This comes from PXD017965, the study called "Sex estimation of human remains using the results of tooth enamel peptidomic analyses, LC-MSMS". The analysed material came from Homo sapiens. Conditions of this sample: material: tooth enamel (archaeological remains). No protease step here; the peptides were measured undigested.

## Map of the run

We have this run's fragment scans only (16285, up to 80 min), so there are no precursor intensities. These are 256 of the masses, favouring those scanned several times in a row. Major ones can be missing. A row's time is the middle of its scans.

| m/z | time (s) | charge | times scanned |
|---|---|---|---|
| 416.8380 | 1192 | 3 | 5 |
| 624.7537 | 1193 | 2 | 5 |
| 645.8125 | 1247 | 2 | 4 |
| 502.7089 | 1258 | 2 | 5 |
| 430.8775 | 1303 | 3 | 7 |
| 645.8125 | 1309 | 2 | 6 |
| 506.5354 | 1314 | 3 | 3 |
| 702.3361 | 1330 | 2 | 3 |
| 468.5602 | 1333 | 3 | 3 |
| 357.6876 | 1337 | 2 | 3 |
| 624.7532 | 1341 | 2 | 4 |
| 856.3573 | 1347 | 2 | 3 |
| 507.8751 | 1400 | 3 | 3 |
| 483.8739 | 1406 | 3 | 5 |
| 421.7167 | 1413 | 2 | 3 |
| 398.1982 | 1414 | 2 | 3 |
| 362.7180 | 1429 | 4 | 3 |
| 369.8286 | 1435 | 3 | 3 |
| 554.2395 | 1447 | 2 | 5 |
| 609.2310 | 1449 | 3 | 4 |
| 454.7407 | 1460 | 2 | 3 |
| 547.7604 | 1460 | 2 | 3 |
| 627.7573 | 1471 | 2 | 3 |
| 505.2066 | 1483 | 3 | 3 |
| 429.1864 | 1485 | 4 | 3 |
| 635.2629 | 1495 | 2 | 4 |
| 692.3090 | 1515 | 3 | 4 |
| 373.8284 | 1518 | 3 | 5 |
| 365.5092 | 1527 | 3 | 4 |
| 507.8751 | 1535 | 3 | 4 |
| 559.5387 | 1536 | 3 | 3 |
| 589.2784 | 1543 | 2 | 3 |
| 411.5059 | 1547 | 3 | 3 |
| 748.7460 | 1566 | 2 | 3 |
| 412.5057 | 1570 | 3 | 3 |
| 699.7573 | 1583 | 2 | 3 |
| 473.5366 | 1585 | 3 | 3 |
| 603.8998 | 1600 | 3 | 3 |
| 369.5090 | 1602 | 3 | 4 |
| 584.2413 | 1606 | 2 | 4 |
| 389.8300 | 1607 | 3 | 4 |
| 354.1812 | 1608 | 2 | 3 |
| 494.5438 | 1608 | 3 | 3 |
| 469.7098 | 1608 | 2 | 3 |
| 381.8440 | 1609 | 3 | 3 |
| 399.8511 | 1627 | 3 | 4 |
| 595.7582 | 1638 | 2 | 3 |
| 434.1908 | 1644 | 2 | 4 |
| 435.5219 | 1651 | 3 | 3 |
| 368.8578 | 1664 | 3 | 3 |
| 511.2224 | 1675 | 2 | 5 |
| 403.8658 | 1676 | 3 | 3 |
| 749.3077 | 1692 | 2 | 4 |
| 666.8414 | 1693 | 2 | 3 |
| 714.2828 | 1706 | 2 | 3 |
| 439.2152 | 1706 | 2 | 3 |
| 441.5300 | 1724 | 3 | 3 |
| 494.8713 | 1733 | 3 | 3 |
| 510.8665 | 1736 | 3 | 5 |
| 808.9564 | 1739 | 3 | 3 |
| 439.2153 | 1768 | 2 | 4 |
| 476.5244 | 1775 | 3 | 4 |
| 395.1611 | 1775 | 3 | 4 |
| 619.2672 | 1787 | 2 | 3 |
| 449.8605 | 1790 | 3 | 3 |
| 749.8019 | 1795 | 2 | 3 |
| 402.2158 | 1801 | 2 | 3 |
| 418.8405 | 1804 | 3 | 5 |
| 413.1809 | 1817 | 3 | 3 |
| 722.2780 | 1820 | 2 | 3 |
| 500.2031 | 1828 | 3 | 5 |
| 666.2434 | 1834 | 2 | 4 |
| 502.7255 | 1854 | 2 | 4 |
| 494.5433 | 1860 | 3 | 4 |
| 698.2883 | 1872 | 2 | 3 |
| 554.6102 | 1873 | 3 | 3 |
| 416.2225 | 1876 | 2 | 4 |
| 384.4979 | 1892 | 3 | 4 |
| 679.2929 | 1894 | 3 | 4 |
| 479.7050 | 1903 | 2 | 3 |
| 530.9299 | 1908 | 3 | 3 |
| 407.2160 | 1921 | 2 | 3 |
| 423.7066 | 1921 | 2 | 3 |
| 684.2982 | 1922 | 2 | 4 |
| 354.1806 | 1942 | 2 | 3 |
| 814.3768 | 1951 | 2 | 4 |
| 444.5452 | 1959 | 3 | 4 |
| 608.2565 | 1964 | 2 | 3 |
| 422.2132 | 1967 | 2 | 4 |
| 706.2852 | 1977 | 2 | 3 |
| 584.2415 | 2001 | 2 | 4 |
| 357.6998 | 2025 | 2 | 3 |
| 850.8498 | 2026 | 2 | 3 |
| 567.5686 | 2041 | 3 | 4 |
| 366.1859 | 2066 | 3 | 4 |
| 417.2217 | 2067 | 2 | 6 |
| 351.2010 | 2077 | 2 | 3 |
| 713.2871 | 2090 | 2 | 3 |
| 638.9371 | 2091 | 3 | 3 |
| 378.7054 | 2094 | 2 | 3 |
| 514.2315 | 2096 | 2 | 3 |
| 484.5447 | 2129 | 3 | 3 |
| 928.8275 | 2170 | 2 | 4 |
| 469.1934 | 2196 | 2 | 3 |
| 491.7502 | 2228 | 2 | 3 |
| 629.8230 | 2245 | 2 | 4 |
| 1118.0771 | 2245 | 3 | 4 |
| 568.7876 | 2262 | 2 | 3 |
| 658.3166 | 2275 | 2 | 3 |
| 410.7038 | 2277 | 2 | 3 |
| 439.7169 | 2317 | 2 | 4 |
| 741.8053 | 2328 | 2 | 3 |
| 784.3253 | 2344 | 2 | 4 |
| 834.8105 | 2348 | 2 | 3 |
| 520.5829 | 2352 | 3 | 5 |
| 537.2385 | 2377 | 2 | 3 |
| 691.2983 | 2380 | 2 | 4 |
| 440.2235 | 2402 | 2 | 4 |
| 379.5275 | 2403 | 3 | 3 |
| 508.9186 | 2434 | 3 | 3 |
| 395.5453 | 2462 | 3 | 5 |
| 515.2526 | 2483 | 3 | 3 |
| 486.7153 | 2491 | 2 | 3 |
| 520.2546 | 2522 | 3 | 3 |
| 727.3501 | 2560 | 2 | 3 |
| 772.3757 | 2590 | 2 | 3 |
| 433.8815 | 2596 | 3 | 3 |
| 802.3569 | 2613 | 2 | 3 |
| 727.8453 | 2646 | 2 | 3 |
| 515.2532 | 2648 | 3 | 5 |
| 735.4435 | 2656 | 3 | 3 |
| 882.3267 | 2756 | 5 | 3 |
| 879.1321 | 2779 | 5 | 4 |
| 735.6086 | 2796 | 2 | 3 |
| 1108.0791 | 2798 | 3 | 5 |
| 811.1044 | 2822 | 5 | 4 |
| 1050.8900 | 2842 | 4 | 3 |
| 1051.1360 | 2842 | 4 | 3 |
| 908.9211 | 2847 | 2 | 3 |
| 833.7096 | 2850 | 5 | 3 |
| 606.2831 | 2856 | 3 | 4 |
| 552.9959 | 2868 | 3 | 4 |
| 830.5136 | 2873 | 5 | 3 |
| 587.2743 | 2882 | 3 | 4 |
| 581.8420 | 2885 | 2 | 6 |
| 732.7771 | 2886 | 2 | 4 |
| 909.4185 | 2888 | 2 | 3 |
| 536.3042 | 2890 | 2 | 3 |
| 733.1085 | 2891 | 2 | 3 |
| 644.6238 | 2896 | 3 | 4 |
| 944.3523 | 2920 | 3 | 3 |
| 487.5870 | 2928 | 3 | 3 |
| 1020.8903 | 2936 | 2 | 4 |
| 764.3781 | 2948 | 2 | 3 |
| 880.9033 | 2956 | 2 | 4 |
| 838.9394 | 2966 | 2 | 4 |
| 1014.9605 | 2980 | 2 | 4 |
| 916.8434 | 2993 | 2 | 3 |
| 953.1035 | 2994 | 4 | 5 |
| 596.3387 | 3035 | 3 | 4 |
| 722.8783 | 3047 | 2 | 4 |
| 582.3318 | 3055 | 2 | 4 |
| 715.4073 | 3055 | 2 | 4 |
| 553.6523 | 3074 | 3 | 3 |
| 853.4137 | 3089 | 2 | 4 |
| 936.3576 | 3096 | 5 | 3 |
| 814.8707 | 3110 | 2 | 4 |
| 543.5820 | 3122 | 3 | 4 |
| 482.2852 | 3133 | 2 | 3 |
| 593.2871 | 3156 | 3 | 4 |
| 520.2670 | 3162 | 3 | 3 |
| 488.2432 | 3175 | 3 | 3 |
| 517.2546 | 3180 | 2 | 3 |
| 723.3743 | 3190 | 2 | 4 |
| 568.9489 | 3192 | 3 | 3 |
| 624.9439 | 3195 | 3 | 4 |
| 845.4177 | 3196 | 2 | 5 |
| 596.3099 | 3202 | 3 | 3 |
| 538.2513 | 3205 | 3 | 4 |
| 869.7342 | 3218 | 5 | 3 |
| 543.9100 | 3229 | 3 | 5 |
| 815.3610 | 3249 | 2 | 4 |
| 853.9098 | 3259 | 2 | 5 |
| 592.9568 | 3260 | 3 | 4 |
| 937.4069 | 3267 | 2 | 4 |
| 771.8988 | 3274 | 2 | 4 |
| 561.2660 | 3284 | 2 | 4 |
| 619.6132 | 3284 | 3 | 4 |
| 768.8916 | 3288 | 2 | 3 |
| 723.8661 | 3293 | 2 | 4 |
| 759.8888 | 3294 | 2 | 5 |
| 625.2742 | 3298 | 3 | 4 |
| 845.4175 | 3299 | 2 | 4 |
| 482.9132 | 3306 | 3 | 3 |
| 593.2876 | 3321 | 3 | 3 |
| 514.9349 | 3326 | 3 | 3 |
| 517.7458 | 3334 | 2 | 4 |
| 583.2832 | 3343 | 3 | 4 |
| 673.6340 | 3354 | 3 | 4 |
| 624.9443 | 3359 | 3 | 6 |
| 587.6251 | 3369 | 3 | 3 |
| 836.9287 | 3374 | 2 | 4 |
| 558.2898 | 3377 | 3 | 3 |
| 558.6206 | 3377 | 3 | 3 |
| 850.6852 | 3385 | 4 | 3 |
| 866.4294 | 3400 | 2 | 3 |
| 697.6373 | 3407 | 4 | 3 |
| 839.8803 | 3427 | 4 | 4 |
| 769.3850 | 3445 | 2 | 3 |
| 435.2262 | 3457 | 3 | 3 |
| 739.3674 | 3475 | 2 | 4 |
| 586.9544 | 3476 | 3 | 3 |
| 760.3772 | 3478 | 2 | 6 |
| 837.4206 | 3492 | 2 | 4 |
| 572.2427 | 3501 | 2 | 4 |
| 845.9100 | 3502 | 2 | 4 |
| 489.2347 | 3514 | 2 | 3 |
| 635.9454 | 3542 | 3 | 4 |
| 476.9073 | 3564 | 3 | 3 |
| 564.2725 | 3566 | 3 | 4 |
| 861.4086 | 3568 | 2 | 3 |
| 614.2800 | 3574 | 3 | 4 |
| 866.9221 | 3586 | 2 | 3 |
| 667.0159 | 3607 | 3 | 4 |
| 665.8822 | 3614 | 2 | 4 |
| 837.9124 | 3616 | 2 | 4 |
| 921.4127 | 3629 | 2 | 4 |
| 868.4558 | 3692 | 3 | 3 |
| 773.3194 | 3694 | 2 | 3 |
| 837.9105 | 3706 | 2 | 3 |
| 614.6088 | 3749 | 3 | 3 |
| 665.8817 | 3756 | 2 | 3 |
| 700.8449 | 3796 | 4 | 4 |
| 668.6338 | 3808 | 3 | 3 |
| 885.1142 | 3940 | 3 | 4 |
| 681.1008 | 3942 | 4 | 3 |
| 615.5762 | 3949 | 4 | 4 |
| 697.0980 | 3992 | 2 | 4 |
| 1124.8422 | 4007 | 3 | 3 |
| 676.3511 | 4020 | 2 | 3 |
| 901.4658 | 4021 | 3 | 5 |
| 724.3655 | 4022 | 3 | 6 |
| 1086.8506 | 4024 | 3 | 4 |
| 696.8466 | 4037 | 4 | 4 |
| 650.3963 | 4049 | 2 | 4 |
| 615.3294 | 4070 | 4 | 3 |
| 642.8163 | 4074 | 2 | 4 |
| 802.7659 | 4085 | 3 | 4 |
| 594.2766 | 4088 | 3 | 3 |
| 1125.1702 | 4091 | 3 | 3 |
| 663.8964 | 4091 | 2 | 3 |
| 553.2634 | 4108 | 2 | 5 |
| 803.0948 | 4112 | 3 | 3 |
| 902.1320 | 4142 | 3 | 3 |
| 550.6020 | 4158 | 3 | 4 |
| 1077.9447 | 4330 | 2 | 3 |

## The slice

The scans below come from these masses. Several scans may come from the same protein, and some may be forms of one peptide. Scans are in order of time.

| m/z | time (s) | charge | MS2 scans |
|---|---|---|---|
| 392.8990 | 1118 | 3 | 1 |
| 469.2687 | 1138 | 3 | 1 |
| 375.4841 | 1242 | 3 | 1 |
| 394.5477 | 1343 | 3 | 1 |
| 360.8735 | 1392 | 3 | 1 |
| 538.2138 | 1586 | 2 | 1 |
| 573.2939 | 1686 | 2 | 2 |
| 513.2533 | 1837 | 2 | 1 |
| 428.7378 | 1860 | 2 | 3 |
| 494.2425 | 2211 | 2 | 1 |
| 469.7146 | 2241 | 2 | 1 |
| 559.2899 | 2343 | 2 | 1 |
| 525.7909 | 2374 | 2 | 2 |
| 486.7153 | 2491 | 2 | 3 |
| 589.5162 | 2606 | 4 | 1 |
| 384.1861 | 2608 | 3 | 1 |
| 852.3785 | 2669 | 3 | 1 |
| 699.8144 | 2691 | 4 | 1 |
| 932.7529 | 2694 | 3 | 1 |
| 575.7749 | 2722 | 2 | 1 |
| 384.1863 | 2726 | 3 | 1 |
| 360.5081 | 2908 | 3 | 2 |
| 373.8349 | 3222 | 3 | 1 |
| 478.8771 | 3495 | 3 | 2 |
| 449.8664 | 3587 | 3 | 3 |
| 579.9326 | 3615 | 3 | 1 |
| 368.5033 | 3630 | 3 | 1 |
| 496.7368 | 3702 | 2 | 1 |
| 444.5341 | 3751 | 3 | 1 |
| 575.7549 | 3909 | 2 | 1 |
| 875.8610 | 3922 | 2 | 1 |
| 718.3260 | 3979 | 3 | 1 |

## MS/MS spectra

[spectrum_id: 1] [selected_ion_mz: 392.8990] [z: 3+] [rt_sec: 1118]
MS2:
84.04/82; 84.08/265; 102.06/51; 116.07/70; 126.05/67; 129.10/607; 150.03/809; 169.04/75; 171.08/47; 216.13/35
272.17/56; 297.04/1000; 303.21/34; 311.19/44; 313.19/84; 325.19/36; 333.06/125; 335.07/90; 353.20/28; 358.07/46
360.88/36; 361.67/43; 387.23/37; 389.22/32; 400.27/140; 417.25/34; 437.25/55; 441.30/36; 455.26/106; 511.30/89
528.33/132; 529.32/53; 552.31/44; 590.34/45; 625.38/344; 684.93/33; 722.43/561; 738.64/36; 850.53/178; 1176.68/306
Annotation:
mz,ion
116.07,y1 +P
272.17,y2 +R
400.27,y3 +K
528.33,y4 +Q
625.38,y5 +P
313.19,y5^2
722.43,y6 +P
850.53,y7 +K
455.26,b4
552.31,b5 +P
325.19,b6^2 +P
389.22,b7^2 +Q
511.30,y4-NH3
353.20,y6-NH3^2
417.25,y7-NH3^2
437.25,b4-H2O
84.04,a1
171.08,a2
387.23,prec-NH3^3
1176.68,prec
84.08,Imm-K-NH3
Top candidate: [Gln->pyro-Glu]-QSKKPPQKRP
Confidence: 0.99

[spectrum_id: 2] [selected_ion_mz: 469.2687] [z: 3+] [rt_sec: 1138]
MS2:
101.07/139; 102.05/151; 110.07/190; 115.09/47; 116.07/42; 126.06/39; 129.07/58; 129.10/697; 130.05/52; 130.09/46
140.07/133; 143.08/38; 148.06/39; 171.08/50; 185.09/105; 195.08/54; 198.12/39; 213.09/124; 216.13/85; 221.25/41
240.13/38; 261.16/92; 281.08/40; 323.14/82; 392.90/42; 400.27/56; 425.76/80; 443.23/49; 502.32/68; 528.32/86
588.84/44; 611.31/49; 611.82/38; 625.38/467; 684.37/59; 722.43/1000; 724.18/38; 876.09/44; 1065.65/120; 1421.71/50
Against scan 1, this peptide measures about 229.11 Da heavier. Shared peaks include that scan's y1, y3, y4, y5 and y6. Shifted by that mass: that scan's b4 to 684.37 (b6 here).
Annotation:
mz,ion
116.07,y1 +P
400.27,y3 +KR
528.32,y4 +Q
625.38,y5 +P
722.43,y6 +P
425.76,y7^2 +K
1065.65,y9 +SK
213.09,b2 +[Gln->pyro-Glu]-QT
684.37,b6
588.84,y10-NH3^2
195.08,b2-H2O
323.14,b3-H2O
185.09,a2
198.12,SK-H2O internal
216.13,SK internal
101.07,Imm-Q
Top candidate: [Gln->pyro-Glu]-QTQSKKPPQKRP
Confidence: 0.99

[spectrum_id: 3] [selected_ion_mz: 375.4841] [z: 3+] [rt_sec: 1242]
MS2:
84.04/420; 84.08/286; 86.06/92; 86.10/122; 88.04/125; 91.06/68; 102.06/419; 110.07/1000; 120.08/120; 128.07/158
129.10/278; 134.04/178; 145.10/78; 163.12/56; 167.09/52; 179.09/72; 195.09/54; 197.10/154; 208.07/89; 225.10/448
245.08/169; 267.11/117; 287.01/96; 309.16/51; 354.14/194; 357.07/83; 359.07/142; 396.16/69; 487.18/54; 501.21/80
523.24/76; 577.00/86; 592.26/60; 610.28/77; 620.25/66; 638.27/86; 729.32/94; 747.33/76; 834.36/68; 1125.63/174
Annotation:
mz,ion
134.04,y1 +D
487.18,y4 +SHE
225.10,b2 +SH
354.14,b3 +E
501.21,b4 +F
638.27,b5 +H
245.08,y2-H2O
620.25,b5-H2O
197.10,a2
267.11,HE internal
84.04,Imm-E-H2O
88.04,Imm-D
102.06,Imm-E
110.07,Imm-H
120.08,Imm-F
Top candidate: SHEFHSHED
Confidence: 0.99

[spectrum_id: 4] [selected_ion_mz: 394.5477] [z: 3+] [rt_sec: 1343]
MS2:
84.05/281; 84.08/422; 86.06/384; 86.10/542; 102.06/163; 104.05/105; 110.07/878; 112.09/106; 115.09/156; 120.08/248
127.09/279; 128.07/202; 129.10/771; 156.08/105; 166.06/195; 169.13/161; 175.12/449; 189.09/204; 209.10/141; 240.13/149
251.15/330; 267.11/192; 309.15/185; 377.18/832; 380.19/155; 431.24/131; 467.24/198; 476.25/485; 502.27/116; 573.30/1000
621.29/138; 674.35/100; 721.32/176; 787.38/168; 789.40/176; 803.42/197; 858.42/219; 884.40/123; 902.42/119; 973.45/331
Annotation:
mz,ion
175.12,y1 +R
377.18,y3 +SD
476.25,y4 +V
573.30,y5 +P
674.35,y6 +T
251.15,b2 +LH
380.19,b3 +E
267.11,HE internal
84.05,Imm-E-H2O
84.08,Imm-K-NH3
86.10,Imm-L/I
102.06,Imm-E
110.07,Imm-H
112.09,Imm-R-NH3
Top candidate: LHEKTPVSDR
Confidence: 0.99

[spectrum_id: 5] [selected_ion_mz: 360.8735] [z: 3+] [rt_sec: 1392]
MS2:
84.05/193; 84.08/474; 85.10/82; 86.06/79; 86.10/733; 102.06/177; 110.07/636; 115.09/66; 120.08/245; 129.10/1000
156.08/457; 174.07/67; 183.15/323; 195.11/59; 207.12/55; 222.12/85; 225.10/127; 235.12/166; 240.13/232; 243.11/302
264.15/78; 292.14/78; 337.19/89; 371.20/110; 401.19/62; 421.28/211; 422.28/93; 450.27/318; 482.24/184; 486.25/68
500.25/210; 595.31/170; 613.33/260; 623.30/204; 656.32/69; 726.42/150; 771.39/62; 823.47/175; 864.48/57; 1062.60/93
Annotation:
mz,ion
156.08,y1 +H
243.11,y2 +S
500.25,y4 +EK
613.33,y5 +L
726.42,y6 +L
823.47,y7 +P
225.10,y2-H2O
482.24,y4-H2O
240.13,b2-H2O
337.19,b3-H2O
450.27,b4-H2O
102.06,a1
84.05,Imm-E-H2O
84.08,Imm-K-NH3
86.10,Imm-L/I
110.07,Imm-H
Top candidate: EKPLLEKSH
Confidence: 0.99

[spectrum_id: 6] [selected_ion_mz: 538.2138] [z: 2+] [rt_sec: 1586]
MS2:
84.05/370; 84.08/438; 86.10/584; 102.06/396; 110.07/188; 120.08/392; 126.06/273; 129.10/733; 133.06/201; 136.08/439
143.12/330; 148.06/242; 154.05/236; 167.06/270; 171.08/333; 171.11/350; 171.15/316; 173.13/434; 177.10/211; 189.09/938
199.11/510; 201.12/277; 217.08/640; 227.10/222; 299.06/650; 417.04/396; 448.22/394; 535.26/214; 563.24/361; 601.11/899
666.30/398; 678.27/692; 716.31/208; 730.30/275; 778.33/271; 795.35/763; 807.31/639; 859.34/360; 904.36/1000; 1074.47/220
Annotation:
mz,ion
133.06,y1 +N
730.30,y5
859.34,y6 +E
217.08,b2 +SE
535.26,y4-CH4SO
666.30,y5-CH4SO
795.35,y6-CH4SO
716.31,b6-CH4SO
189.09,a2
84.05,Imm-E-H2O
102.06,Imm-E
136.08,Imm-Y
Top candidate: SEEMM[Oxidation]RYN
Confidence: 0.45
Also possible: SEEM[Oxidation]MRYN (confidence 0.45)
The fragments leave the site open.

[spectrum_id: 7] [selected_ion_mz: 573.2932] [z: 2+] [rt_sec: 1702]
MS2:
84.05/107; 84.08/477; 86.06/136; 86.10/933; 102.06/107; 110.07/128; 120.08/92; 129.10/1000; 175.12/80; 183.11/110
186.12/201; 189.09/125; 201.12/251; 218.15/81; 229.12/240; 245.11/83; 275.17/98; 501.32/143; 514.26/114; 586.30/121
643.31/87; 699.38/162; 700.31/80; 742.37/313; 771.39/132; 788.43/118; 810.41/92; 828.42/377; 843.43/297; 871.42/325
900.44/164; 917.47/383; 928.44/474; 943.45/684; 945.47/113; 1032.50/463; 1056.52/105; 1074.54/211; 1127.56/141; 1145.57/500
Annotation:
mz,ion
218.15,y2 +KA
275.17,y3 +G
788.43,y7
917.47,y8 +E
1032.50,y9 +D
229.12,b2 +LD
742.37,b6
871.42,b7 +E
928.44,b8 +G
900.44,y8-NH3
201.12,a2
843.43,a7
1145.57,prec
186.12,GK internal
514.26,DELR internal
84.05,Imm-E-H2O
84.08,Imm-K-NH3
86.10,Imm-L/I
102.06,Imm-E
Top candidate: LDELRDEGKA
Confidence: 0.99

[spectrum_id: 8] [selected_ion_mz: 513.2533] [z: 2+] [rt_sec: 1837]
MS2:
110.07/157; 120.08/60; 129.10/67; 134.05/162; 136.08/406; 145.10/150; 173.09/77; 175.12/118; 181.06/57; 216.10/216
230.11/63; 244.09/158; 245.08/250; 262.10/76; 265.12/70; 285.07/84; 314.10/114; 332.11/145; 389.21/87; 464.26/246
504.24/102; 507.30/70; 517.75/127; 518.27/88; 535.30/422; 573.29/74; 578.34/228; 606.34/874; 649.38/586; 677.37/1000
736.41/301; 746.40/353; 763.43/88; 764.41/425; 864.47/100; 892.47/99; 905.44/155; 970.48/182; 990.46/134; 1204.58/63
Annotation:
mz,ion
134.05,y1 +D
262.10,y2 +Q
464.26,b4
535.30,b5 +A
606.34,b6 +A
677.37,b7 +A
764.41,b8 +S
892.47,b9 +Q
244.09,y2-H2O
245.08,y2-NH3
332.11,y3-NH3
518.27,b5-NH3
746.40,b8-H2O
507.30,a5
578.34,a6
649.38,a7
736.41,a8
864.47,a9
216.10,SQ internal
230.11,AAS internal
Top candidate: [Gln->pyro-Glu]-QPVRAAASQD
Confidence: 0.99

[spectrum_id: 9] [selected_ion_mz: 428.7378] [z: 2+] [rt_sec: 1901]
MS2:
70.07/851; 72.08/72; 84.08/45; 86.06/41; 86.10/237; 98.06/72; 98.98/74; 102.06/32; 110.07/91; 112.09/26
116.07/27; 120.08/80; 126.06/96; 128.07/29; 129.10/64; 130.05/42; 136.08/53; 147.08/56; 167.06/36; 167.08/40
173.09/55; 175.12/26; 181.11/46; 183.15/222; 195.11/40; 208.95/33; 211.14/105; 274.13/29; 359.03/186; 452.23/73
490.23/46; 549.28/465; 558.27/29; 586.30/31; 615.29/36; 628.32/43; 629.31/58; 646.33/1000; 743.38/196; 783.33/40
Annotation:
mz,ion
175.12,y1 +R
452.23,y4 +GYG
549.28,y5 +P
646.33,y6 +P
743.38,y7 +P
211.14,b2 +LP
629.31,y6-NH3
183.15,a2
195.11,PP internal
70.07,Imm-P
86.10,Imm-L/I
112.09,Imm-R-NH3
136.08,Imm-Y
Top candidate: LPPPGYGR
Confidence: 0.99

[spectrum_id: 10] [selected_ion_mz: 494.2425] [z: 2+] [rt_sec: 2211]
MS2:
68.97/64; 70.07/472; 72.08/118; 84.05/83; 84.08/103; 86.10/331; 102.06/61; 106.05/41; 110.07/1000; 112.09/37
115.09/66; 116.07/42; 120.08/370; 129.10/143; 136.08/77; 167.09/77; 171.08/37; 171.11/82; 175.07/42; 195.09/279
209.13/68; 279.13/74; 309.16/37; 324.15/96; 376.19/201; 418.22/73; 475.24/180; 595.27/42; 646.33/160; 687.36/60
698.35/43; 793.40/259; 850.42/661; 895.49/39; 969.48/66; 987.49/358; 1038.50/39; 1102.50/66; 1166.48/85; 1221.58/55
Annotation:
mz,ion
279.13,y2 +PY
376.19,y3 +P
646.33,y6 +GGR
793.40,y7 +F
850.42,y8 +G
195.09,b2 +HG
324.15,b3-H2O
595.27,b6-NH3
167.09,a2
418.22,FGGR internal
70.07,Imm-P
110.07,Imm-H
112.09,Imm-R-NH3
120.08,Imm-F
136.08,Imm-Y
Top candidate: HGFGGRPPY
Confidence: 0.99

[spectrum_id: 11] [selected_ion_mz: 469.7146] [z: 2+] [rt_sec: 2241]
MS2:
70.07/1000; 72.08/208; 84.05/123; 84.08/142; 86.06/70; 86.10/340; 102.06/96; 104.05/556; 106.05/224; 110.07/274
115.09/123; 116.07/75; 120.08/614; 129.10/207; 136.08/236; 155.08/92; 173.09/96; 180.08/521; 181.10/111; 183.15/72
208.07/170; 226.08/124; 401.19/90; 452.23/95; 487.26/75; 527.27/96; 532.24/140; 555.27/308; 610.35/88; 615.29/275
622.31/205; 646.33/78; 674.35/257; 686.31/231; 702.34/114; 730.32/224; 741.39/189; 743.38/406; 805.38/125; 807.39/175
Annotation:
mz,ion
106.05,y1 +S
401.19,b3 +M[Oxidation]PR
532.24,b4 +M
686.31,b6 +PG
181.10,b2-CH4SO
622.31,b6-CH4SO
70.07,Imm-P
104.05,Imm-M
120.08,Imm-F
Top candidate: M[Oxidation]PRMPGFS
Confidence: 0.70
Also possible: MPRM[Oxidation]PGFS (confidence 0.25)
The fragments leave the site open.

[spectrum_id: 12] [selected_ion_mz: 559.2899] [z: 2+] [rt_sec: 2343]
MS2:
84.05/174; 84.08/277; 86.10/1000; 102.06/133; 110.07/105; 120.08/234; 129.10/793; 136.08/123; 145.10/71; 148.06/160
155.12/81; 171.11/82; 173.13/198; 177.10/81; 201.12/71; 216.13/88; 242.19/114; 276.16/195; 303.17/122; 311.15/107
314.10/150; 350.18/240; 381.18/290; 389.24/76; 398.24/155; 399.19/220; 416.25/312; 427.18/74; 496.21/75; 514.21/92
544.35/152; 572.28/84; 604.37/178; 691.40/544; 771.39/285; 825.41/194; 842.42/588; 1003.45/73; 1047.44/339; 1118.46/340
Annotation:
mz,ion
148.06,y1 +E
276.16,y2 +K
389.24,y3 +L
604.37,y5 +SK
691.40,y6 +S
314.10,b3 +[Gln->pyro-Glu]-QDS
427.18,b4 +I
514.21,b5 +S
842.42,b8 +SKL
496.21,b5-H2O
825.41,b8-NH3
84.05,a1
399.19,a4
173.13,SI-CO internal
201.12,SI internal
216.13,SK internal
242.19,KL internal
303.17,SSK internal
416.25,ISSK internal
84.08,Imm-K-NH3
86.10,Imm-L/I
102.06,Imm-E
Top candidate: [Gln->pyro-Glu]-QDSISSKLKE
Confidence: 0.99

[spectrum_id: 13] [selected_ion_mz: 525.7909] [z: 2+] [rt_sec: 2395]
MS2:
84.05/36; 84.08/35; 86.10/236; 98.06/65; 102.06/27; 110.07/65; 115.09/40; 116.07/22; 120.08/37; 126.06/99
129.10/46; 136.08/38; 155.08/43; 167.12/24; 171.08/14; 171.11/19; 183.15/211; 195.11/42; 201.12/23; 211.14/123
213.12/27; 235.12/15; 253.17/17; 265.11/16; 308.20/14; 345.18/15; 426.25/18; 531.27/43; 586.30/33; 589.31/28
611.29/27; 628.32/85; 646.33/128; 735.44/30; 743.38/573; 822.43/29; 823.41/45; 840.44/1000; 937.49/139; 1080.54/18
Relative to scan 9, this peptide measures about 194.11 Da heavier. Recurring here: that scan's b2. Shifted by that mass: scan 9's y4 to 646.33 (y6 here), y5 to 743.38 (y7 here), y6 to 840.44 (y8 here), y7 to 937.49 (y9 here).
Annotation:
mz,ion
116.07,y1 +P
213.12,y2 +P
426.25,y4 +GR
589.31,y5 +Y
646.33,y6 +G
743.38,y7 +P
840.44,y8 +P
937.49,y9 +P
211.14,b2 +LP
308.20,b3 +P
98.06,y1-H2O
195.11,y2-H2O
823.41,y8-NH3
183.15,a2
155.08,PG internal
531.27,PGYGR internal
628.32,PPGYGR internal
86.10,Imm-L/I
136.08,Imm-Y
Top candidate: LPPPGYGRPP
Confidence: 0.99

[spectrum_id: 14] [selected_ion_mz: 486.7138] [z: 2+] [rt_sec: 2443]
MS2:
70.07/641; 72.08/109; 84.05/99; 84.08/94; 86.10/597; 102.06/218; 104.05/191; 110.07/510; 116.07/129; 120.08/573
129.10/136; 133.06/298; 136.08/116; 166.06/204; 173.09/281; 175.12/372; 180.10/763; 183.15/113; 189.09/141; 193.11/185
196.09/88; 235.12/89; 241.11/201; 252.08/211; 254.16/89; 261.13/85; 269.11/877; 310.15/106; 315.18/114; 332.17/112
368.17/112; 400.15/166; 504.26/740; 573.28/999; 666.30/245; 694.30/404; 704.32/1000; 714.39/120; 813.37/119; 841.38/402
Annotation:
mz,ion
173.09,y2 +PG
573.28,y5 +PRM[Oxidation]
704.32,y6 +M
841.38,y7 +H
269.11,b2 +MH
400.15,b3 +M
241.11,a2
254.16,PR internal
70.07,Imm-P
104.05,Imm-M
110.07,Imm-H
Top candidate: MHMPRM[Oxidation]PG
Confidence: 0.99

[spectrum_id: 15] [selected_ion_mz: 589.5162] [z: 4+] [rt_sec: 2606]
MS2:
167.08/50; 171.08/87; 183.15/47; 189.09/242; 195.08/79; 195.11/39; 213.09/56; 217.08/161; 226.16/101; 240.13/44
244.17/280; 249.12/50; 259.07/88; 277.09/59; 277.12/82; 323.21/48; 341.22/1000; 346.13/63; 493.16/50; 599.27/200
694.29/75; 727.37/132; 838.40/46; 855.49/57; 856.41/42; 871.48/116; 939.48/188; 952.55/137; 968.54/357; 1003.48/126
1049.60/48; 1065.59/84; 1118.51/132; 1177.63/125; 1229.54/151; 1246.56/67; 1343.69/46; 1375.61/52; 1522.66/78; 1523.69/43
Annotation:
mz,ion
244.17,y2 +PK
341.22,y3 +P
939.48,y8
1343.69,y11 +FEK
217.08,b2 +SE
346.13,b3 +E
493.16,b4 +M[Oxidation]
226.16,y2-H2O
323.21,y3-H2O
189.09,a2
195.11,PP internal
213.09,DP internal
249.12,FE-CO internal
259.07,EM[Oxidation]-H2O internal
277.09,EM[Oxidation] internal
277.12,FE internal
599.27,PKEED internal
Top candidate: SEEM[Oxidation]FEQDFEKPKEEDPPK
Confidence: 0.90

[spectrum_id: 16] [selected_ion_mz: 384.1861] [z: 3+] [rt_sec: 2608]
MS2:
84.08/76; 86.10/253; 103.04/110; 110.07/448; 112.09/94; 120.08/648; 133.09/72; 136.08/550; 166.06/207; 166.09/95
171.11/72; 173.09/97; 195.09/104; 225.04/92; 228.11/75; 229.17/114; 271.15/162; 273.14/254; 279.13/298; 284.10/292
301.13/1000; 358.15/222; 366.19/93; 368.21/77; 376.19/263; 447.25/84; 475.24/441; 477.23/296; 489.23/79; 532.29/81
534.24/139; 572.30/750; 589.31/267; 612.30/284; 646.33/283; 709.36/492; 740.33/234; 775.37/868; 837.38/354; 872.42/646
Compared with scan 10, the neutral mass is about 163.07 Da heavier. Recurring here: scan 10's y2, y3 and y6. Moved by the same mass: scan 10's b2 to 358.15 (b3 here).
Annotation:
mz,ion
279.13,y2 +PY
376.19,y3 +P
532.29,y4 +R
589.31,y5 +G
646.33,y6 +G
301.13,b2 +YH
358.15,b3 +G
775.37,b7
872.42,b8 +P
273.14,a2
195.09,HG internal
271.15,GGR internal
368.21,GGRP internal
110.07,Imm-H
112.09,Imm-R-NH3
120.08,Imm-F
136.08,Imm-Y
Top candidate: YHGFGGRPPY
Confidence: 0.99

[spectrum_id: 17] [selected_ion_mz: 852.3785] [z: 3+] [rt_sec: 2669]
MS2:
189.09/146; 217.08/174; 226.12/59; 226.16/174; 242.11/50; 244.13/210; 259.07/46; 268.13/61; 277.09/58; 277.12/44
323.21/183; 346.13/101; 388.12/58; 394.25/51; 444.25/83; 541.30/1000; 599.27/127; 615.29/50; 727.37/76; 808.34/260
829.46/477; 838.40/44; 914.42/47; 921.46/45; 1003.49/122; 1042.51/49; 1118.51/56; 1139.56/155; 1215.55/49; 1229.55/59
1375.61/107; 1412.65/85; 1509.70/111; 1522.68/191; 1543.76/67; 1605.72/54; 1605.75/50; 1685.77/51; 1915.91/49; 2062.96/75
Against scan 15, the neutral mass is about 200.08 Da heavier. Shared peaks include scan 15's b2 and b3. Shifted by that mass: that scan's y2 to 444.25 (y4 here), y3 to 541.30 (y5 here), y8 to 1139.56 (y10 here), y11 to 1543.76 (y13 here).
Annotation:
mz,ion
444.25,y4
541.30,y5 +P
914.42,y8 +EED
1042.51,y9 +K
1139.56,y10 +P
1543.76,y13 +FEK
1915.91,y16 +EQD
2062.96,y17 +F
217.08,b2 +SE
346.13,b3 +E
189.09,a2
323.21,PPK internal
394.25,PPKA internal
599.27,PKEED internal
Top candidate: SEEM[Oxidation]FEQDFEKPKEEDPPKAE
Confidence: 0.99

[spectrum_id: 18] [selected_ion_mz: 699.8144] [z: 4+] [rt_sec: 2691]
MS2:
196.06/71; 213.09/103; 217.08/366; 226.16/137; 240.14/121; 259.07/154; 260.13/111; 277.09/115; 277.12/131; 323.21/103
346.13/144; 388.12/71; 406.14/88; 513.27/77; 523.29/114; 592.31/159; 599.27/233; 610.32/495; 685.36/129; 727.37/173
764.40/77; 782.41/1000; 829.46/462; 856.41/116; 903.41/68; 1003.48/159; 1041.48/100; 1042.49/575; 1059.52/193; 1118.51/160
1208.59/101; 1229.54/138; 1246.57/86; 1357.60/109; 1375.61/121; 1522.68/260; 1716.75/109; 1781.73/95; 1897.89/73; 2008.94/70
Against scan 17, the neutral mass is about 241.11 Da heavier. Shared peaks include scan 17's b2 and b3. Moved by the same mass: that scan's y4 to 685.36 (y7 here), y5 to 782.41 (y8 here).
Annotation:
mz,ion
260.13,y3 +SPG
685.36,y7
782.41,y8 +P
217.08,b2 +SE
346.13,b3 +E
764.40,y8-H2O
323.21,PPK internal
513.27,PKAES internal
523.29,PPKAE internal
599.27,PKEED internal
610.32,PPKAES internal
Top candidate: SEEM[Oxidation]FEQDFEKPKEEDPPKAESPG
Confidence: 0.60
Also possible: none of these (confidence 0.40)

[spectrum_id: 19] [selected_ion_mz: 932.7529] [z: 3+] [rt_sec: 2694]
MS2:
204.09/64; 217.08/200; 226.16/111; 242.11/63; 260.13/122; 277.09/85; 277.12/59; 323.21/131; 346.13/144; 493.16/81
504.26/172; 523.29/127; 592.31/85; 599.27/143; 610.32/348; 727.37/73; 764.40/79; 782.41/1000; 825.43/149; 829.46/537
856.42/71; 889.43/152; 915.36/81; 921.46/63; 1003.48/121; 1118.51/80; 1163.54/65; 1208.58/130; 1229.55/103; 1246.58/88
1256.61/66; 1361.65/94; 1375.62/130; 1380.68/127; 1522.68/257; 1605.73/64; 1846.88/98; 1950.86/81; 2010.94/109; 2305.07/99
Relative to scan 17, this peptide measures about 241.12 Da heavier. Recurring here: that scan's b2 and b3. Shifted by that mass: that scan's y5 to 782.41 (y8 here), y10 to 1380.68 (y13 here).
Annotation:
mz,ion
260.13,y3 +SPG
782.41,y8
1380.68,y13
217.08,b2 +SE
346.13,b3 +E
493.16,b4 +M[Oxidation]
242.11,y3-H2O
764.40,y8-H2O
2010.94,y18-NH3
323.21,PPK internal
523.29,PPKAE internal
599.27,PKEED internal
610.32,PPKAES internal
Top candidate: SEEM[Oxidation]FEQDFEKPKEEDPPKAESPG
Confidence: 0.90

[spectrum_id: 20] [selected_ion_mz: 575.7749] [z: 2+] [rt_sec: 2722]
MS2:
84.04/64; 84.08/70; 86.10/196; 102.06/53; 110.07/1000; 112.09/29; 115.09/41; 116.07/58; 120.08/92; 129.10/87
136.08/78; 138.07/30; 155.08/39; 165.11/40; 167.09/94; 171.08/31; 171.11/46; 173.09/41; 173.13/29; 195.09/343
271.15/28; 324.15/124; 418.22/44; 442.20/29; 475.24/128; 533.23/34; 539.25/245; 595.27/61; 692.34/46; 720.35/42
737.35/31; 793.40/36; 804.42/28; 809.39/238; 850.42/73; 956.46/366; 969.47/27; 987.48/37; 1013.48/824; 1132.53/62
Relative to scan 10, this peptide measures about 163.06 Da heavier. Recurring here: that scan's b2. Shifted by that mass: that scan's y2 to 442.20 (y3 here), y3 to 539.25 (y4 here), y6 to 809.39 (y7 here), y7 to 956.46 (y8 here), y8 to 1013.48 (y9 here).
Annotation:
mz,ion
442.20,y3 +PYY
539.25,y4 +P
809.39,y7 +GGR
956.46,y8 +F
1013.48,y9 +G
195.09,b2 +HG
969.47,b9
324.15,b3-H2O
595.27,b6-NH3
167.09,a2
271.15,GGR internal
418.22,FGGR internal
110.07,Imm-H
112.09,Imm-R-NH3
120.08,Imm-F
136.08,Imm-Y
Top candidate: HGFGGRPPYY
Confidence: 0.99

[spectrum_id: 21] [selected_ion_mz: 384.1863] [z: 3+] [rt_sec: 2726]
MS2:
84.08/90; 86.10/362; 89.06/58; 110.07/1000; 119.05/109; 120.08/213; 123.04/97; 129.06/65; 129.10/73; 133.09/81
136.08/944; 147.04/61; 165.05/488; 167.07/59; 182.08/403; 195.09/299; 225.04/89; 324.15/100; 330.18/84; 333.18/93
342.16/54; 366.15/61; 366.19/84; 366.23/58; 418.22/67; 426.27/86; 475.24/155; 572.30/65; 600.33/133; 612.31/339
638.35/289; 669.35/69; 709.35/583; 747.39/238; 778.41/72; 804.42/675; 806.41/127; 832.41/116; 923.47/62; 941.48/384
Annotation:
mz,ion
182.08,y1 +Y
195.09,b2 +HG
342.16,b3 +F
709.35,b7
806.41,b8 +P
324.15,b3-H2O
778.41,a8
418.22,FGGR internal
110.07,Imm-H
120.08,Imm-F
136.08,Imm-Y
Top candidate: HGFGGRPPYY
Confidence: 0.99

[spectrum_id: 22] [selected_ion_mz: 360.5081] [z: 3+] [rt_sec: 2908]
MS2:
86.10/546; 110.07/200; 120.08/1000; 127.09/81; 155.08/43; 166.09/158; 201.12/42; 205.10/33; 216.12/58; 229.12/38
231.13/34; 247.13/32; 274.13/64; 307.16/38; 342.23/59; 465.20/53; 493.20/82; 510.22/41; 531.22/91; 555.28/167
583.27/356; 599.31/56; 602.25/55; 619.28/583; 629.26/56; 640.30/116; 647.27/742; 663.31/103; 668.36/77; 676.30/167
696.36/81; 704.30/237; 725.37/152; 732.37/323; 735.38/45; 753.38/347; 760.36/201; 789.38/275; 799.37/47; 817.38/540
Annotation:
mz,ion
166.09,y1 +F
155.08,b2 +GP
510.22,b5 +HM[Oxidation]A
647.27,b6 +H
760.36,b7 +L
817.38,b8 +G
274.13,b3-H2O
583.27,b6-CH4SO
629.26,b6-H2O
696.36,b7-CH4SO
753.38,b8-CH4SO
799.37,b8-H2O
127.09,a2
619.28,a6
732.37,a7
789.38,a8
493.20,HM[Oxidation]AH internal
86.10,Imm-L/I
110.07,Imm-H
120.08,Imm-F
Top candidate: GPHM[Oxidation]AHLGPF
Confidence: 0.99

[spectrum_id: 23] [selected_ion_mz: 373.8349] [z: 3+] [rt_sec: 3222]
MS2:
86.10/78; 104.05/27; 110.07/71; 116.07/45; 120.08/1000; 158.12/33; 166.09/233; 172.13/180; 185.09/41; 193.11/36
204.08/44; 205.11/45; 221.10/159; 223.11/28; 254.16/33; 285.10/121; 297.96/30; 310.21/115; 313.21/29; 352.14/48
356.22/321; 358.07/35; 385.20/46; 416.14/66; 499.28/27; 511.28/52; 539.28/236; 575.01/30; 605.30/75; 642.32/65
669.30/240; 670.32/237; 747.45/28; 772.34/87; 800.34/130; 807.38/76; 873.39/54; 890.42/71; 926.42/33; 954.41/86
Annotation:
mz,ion
166.09,y1 +F
223.11,y2 +G
285.10,b2 +M[Oxidation]H
416.14,b3 +M
669.30,b5 +PR
800.34,b6 +M
954.41,b8 +PG
221.10,b2-CH4SO
352.14,b3-CH4SO
605.30,b5-CH4SO
890.42,b8-CH4SO
772.34,a6
926.42,a8
254.16,PR internal
385.20,MPR internal
539.28,PRMPG internal
104.05,Imm-M
110.07,Imm-H
120.08,Imm-F
Top candidate: M[Oxidation]HMPRMPGF
Confidence: 0.95

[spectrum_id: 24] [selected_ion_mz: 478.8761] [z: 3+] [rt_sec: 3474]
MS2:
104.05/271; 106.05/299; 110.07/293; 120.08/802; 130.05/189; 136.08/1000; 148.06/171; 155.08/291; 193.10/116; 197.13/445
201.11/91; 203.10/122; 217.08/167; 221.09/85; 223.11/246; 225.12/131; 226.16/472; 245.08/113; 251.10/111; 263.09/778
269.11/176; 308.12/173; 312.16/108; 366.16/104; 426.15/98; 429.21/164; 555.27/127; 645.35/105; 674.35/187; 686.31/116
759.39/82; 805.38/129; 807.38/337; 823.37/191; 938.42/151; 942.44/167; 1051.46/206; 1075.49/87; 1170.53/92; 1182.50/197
Annotation:
mz,ion
106.05,y1 +S
807.38,y7
938.42,y8 +M
1075.49,y9 +H
1182.50,b10
201.11,a2
366.16,PMH internal
555.27,PRM[Oxidation]PG internal
104.05,Imm-M
110.07,Imm-H
120.08,Imm-F
Top candidate: MPMHMPRM[Oxidation]PGFS
Confidence: 0.85
Also possible: none of these (confidence 0.15)

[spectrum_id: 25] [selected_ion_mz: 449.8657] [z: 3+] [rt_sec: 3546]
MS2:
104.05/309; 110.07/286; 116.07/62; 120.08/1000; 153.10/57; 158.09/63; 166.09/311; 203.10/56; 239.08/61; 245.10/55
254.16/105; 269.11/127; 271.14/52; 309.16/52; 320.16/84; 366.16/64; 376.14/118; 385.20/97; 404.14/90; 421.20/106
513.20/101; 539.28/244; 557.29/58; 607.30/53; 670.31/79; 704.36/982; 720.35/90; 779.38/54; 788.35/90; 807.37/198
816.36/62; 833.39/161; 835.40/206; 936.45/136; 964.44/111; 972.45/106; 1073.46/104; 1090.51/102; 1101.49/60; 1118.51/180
Annotation:
mz,ion
166.09,y1 +F
320.16,y3 +PG
607.30,y5 +RM
704.36,y6 +P
835.40,y7 +M
972.45,y8 +H
245.10,b2 +M[Oxidation]P
513.20,b4 +MH
833.39,b7-CH4SO
1118.51,b10-CH4SO
254.16,PR internal
269.11,MH internal
366.16,PMH internal
385.20,MPR internal
539.28,PRMPG internal
104.05,Imm-M
110.07,Imm-H
120.08,Imm-F
Top candidate: M[Oxidation]PMHMPRMPGF
Confidence: 0.90
Also possible: MPM[Oxidation]HMPRMPGF (confidence 0.05)
The fragments leave the site open.

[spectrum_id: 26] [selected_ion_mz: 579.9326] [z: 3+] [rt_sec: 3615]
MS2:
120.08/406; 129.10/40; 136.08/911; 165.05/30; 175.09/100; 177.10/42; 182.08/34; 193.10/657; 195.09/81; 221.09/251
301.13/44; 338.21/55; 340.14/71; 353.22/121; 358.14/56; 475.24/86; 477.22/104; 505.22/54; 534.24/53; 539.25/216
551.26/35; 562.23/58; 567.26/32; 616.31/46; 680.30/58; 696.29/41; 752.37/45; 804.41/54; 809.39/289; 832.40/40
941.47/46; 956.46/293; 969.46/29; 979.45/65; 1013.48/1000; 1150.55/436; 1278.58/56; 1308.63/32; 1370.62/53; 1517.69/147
Compared with scan 20, this peptide measures about 587.24 Da heavier. Recurring here: scan 20's y4, y7, y8 and y9.
Annotation:
mz,ion
182.08,y1 +Y
539.25,y4 +PPY
752.37,y6 +GR
809.39,y7 +G
956.46,y8 +F
1013.48,y9 +G
1150.55,y10 +H
1370.62,y12 +GY
1517.69,y13 +F
221.09,b2 +GY
567.26,y10-NH3^2
1278.58,b12-H2O
193.10,a2
195.09,HG internal
301.13,YH internal
505.22,FGYH internal
120.08,Imm-F
136.08,Imm-Y
Top candidate: GYFGYHGFGGRPPYY
Confidence: 0.99

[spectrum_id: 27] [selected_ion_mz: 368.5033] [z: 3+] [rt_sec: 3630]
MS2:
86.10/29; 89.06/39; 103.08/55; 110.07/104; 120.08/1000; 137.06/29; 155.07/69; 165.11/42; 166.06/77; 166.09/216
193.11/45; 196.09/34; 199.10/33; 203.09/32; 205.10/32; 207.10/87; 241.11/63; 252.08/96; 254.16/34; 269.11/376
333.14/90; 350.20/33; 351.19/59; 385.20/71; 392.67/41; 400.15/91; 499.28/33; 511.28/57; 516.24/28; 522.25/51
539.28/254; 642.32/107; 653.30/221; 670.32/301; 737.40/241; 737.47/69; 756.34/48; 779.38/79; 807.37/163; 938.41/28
Compared with scan 23, the neutral mass is about 15.99 Da lighter. Shared peaks include scan 23's y1. Moved by the same mass: scan 23's b2 to 269.11, b3 to 400.15, b5 to 653.30, b8 to 938.41.
Annotation:
mz,ion
166.09,y1 +F
269.11,b2 +MH
400.15,b3 +M
653.30,b5 +PR
392.67,b6^2 +M
938.41,b8 +PG
241.11,a2
254.16,PR internal
385.20,MPR internal
516.24,MPRM internal
539.28,PRMPG internal
110.07,Imm-H
120.08,Imm-F
Top candidate: MHMPRMPGF
Confidence: 0.99

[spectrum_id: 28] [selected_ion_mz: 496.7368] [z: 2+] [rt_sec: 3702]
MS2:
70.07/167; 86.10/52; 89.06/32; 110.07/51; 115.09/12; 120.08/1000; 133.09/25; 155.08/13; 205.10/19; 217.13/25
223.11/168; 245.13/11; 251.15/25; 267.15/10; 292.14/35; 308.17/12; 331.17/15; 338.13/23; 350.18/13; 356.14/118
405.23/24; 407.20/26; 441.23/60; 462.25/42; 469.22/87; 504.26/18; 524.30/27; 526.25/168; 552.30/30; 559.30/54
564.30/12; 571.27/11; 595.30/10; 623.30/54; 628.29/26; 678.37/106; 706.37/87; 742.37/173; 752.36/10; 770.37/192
Annotation:
mz,ion
223.11,y2 +FG
356.14,b3 +M[Oxidation]AH
469.22,b4 +L
526.25,b5 +G
623.30,b6 +P
770.37,b7 +F
155.08,b2-CH4SO
292.14,b3-CH4SO
338.13,b3-H2O
405.23,b4-CH4SO
462.25,b5-CH4SO
559.30,b6-CH4SO
706.37,b7-CH4SO
752.36,b7-H2O
441.23,a4
595.30,a6
742.37,a7
217.13,PF-CO internal
245.13,PF internal
251.15,HL internal
308.17,HLG internal
70.07,Imm-P
86.10,Imm-L/I
110.07,Imm-H
120.08,Imm-F
Top candidate: M[Oxidation]AHLGPFFG
Confidence: 0.99

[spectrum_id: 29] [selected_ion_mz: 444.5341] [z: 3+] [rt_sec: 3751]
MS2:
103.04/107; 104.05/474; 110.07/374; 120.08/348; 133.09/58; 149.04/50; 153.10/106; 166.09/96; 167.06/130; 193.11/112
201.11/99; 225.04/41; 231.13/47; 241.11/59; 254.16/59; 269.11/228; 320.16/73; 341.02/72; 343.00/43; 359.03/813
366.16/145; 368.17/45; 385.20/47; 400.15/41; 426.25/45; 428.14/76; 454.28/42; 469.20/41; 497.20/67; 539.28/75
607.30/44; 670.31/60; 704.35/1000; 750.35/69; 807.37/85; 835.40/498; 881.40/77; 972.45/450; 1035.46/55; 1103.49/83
Against scan 25, this peptide measures about 15.99 Da lighter. Shared peaks include scan 25's y1, y3, y5, y6, y7 and y8. Moved by the same mass: scan 25's b4 to 497.20.
Annotation:
mz,ion
166.09,y1 +F
320.16,y3 +PG
607.30,y5 +RM
704.35,y6 +P
835.40,y7 +M
972.45,y8 +H
1103.49,y9 +M
497.20,b4
881.40,b7 +MPR
201.11,a2
469.20,a4
241.11,MH-CO internal
254.16,PR internal
269.11,MH internal
366.16,PMH internal
385.20,MPR internal
400.15,MHM internal
539.28,PRMPG internal
750.35,PMHMPR internal
104.05,Imm-M
110.07,Imm-H
120.08,Imm-F
Top candidate: MPMHMPRMPGF
Confidence: 0.99

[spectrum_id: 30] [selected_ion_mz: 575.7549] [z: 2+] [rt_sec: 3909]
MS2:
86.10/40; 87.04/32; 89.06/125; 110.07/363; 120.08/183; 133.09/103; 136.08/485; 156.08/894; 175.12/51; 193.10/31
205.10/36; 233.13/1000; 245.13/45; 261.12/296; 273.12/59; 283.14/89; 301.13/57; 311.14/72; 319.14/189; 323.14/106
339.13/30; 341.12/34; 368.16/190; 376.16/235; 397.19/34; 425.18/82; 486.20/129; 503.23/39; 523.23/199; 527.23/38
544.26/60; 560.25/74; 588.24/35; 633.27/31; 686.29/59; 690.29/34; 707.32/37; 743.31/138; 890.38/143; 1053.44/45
Annotation:
mz,ion
156.08,y1 +H
319.14,y2 +Y
376.16,y3 +G
523.23,y4 +F
686.29,y5 +Y
743.31,y6 +G
890.38,y7 +F
1053.44,y8 +Y
527.23,y8^2
261.12,b2 +PY
301.13,y2-H2O
233.13,a2
205.10,FG internal
283.14,YF-CO internal
311.14,YF internal
368.16,YFG internal
425.18,GYFG internal
110.07,Imm-H
120.08,Imm-F
136.08,Imm-Y
Top candidate: PYFGYFGYH
Confidence: 0.99

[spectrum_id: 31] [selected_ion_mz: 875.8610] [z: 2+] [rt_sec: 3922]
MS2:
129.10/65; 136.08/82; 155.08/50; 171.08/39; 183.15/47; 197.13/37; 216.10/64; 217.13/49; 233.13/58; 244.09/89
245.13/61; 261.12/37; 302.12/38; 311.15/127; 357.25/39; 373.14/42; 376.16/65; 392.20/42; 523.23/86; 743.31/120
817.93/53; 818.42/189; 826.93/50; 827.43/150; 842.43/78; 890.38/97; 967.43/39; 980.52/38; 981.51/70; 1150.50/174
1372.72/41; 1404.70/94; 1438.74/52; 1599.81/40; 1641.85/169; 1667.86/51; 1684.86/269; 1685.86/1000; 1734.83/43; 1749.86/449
Against scan 30, this peptide measures about 600.21 Da heavier. The peaks in common include scan 30's y3, y4, y6 and y7.
Annotation:
mz,ion
376.16,y3 +GYH
523.23,y4 +F
743.31,y6 +GY
890.38,y7 +F
1150.50,y9 +PY
244.09,b2 +NE
216.10,a2
Top candidate: NEEGGNPYFGYFGYH
Confidence: 0.99

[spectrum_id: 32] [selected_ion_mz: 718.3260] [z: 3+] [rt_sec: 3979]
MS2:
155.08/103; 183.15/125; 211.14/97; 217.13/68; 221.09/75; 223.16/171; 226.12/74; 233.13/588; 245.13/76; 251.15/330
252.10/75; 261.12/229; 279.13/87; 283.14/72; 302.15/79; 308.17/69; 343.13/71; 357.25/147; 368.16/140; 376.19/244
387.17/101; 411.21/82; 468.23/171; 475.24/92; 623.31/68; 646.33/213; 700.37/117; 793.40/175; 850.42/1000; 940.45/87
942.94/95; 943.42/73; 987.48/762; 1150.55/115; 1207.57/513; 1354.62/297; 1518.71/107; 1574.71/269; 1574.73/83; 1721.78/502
Against scan 16, this peptide measures about 1002.42 Da heavier. Recurring here: scan 16's y2, y3 and y6.
Annotation:
mz,ion
279.13,y2 +PY
376.19,y3 +P
646.33,y6 +GGR
793.40,y7 +F
850.42,y8 +G
987.48,y9 +H
1150.55,y10 +Y
1207.57,y11 +G
1354.62,y12 +F
1574.71,y14 +GY
1721.78,y15 +F
942.94,y16^2 +Y
261.12,y2-H2O
252.10,b3-NH3
221.09,GY internal
368.16,YFG internal
Top candidate: GNPYFGYFGYHGFGGRPPY
Confidence: 0.99

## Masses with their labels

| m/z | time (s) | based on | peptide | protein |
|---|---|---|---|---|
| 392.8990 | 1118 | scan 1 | [Gln->pyro-Glu]-QSKKPPQKRP | ENAM |
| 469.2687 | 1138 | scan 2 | [Gln->pyro-Glu]-QTQSKKPPQKRP | ENAM |
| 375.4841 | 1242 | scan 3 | SHEFHSHED | SPP1 |
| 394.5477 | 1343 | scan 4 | LHEKTPVSDR | ALB |
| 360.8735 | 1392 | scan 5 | EKPLLEKSH | ALB |
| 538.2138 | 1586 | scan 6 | SEEMM[Oxidation]RYN (site uncertain) | ENAM |
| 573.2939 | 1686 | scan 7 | LDELRDEGKA | ALB |
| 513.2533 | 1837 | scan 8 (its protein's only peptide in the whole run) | [Gln->pyro-Glu]-QPVRAAASQD | PCOLCE (rests on one peptide) |
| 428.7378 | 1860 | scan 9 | LPPPGYGR | ENAM |
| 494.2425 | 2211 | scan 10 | HGFGGRPPY | ENAM |
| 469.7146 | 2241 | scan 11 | M[Oxidation]PRMPGFS (site uncertain) | ENAM |
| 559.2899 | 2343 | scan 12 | [Gln->pyro-Glu]-QDSISSKLKE | ALB (or a close relative) |
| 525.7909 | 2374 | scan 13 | LPPPGYGRPP | ENAM |
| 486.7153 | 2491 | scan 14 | MHMPRM[Oxidation]PG | ENAM |
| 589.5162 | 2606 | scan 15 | SEEM[Oxidation]FEQDFEKPKEEDPPK | ENAM |
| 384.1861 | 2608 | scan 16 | YHGFGGRPPY | ENAM |
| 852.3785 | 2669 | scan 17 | SEEM[Oxidation]FEQDFEKPKEEDPPKAE | ENAM |
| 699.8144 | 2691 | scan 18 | SEEM[Oxidation]FEQDFEKPKEEDPPKAESPG (uncertain) | ENAM, if the peptide is right |
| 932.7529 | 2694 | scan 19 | SEEM[Oxidation]FEQDFEKPKEEDPPKAESPG | ENAM |
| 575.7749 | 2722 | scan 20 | HGFGGRPPYY | ENAM |
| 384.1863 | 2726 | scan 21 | HGFGGRPPYY | ENAM |
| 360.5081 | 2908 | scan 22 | GPHM[Oxidation]AHLGPF | ENAM |
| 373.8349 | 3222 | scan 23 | M[Oxidation]HMPRMPGF | ENAM |
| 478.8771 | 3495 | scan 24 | MPMHMPRM[Oxidation]PGFS | ENAM |
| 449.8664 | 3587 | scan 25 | M[Oxidation]PMHMPRMPGF (site uncertain) | ENAM |
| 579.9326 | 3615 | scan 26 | GYFGYHGFGGRPPYY | ENAM |
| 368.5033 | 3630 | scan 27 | MHMPRMPGF | ENAM |
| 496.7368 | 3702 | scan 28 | M[Oxidation]AHLGPFFG | ENAM |
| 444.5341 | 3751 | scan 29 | MPMHMPRMPGF | ENAM |
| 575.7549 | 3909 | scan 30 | PYFGYFGYH | ENAM |
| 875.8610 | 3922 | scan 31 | NEEGGNPYFGYFGYH | ENAM |
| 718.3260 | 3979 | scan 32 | GNPYFGYFGYHGFGGRPPY | ENAM |

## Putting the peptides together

- Scans 1, 2, 6, 9, 10, 11, 13, 14, 15, 16, 17, 19, 20, 21, 22, 23, 24, 25, 26, 27, 28, 29, 30, 31 and 32: 22 peptides of Enamelin (ENAM, Q9NRM1). These scans cover residues 40-51, 54-61, 68-79, 127-138, 180-189 and 192-239 of its 1142 residues. Scan 18 may belong here too.
- Scans 4, 5, 7 and 12: 4 peptides of Albumin (ALB, P02768). These scans cover residues 206-215, 292-301, 304-312 and 487-496 of its 609 residues. 1 of the peptides could also come from a close relative.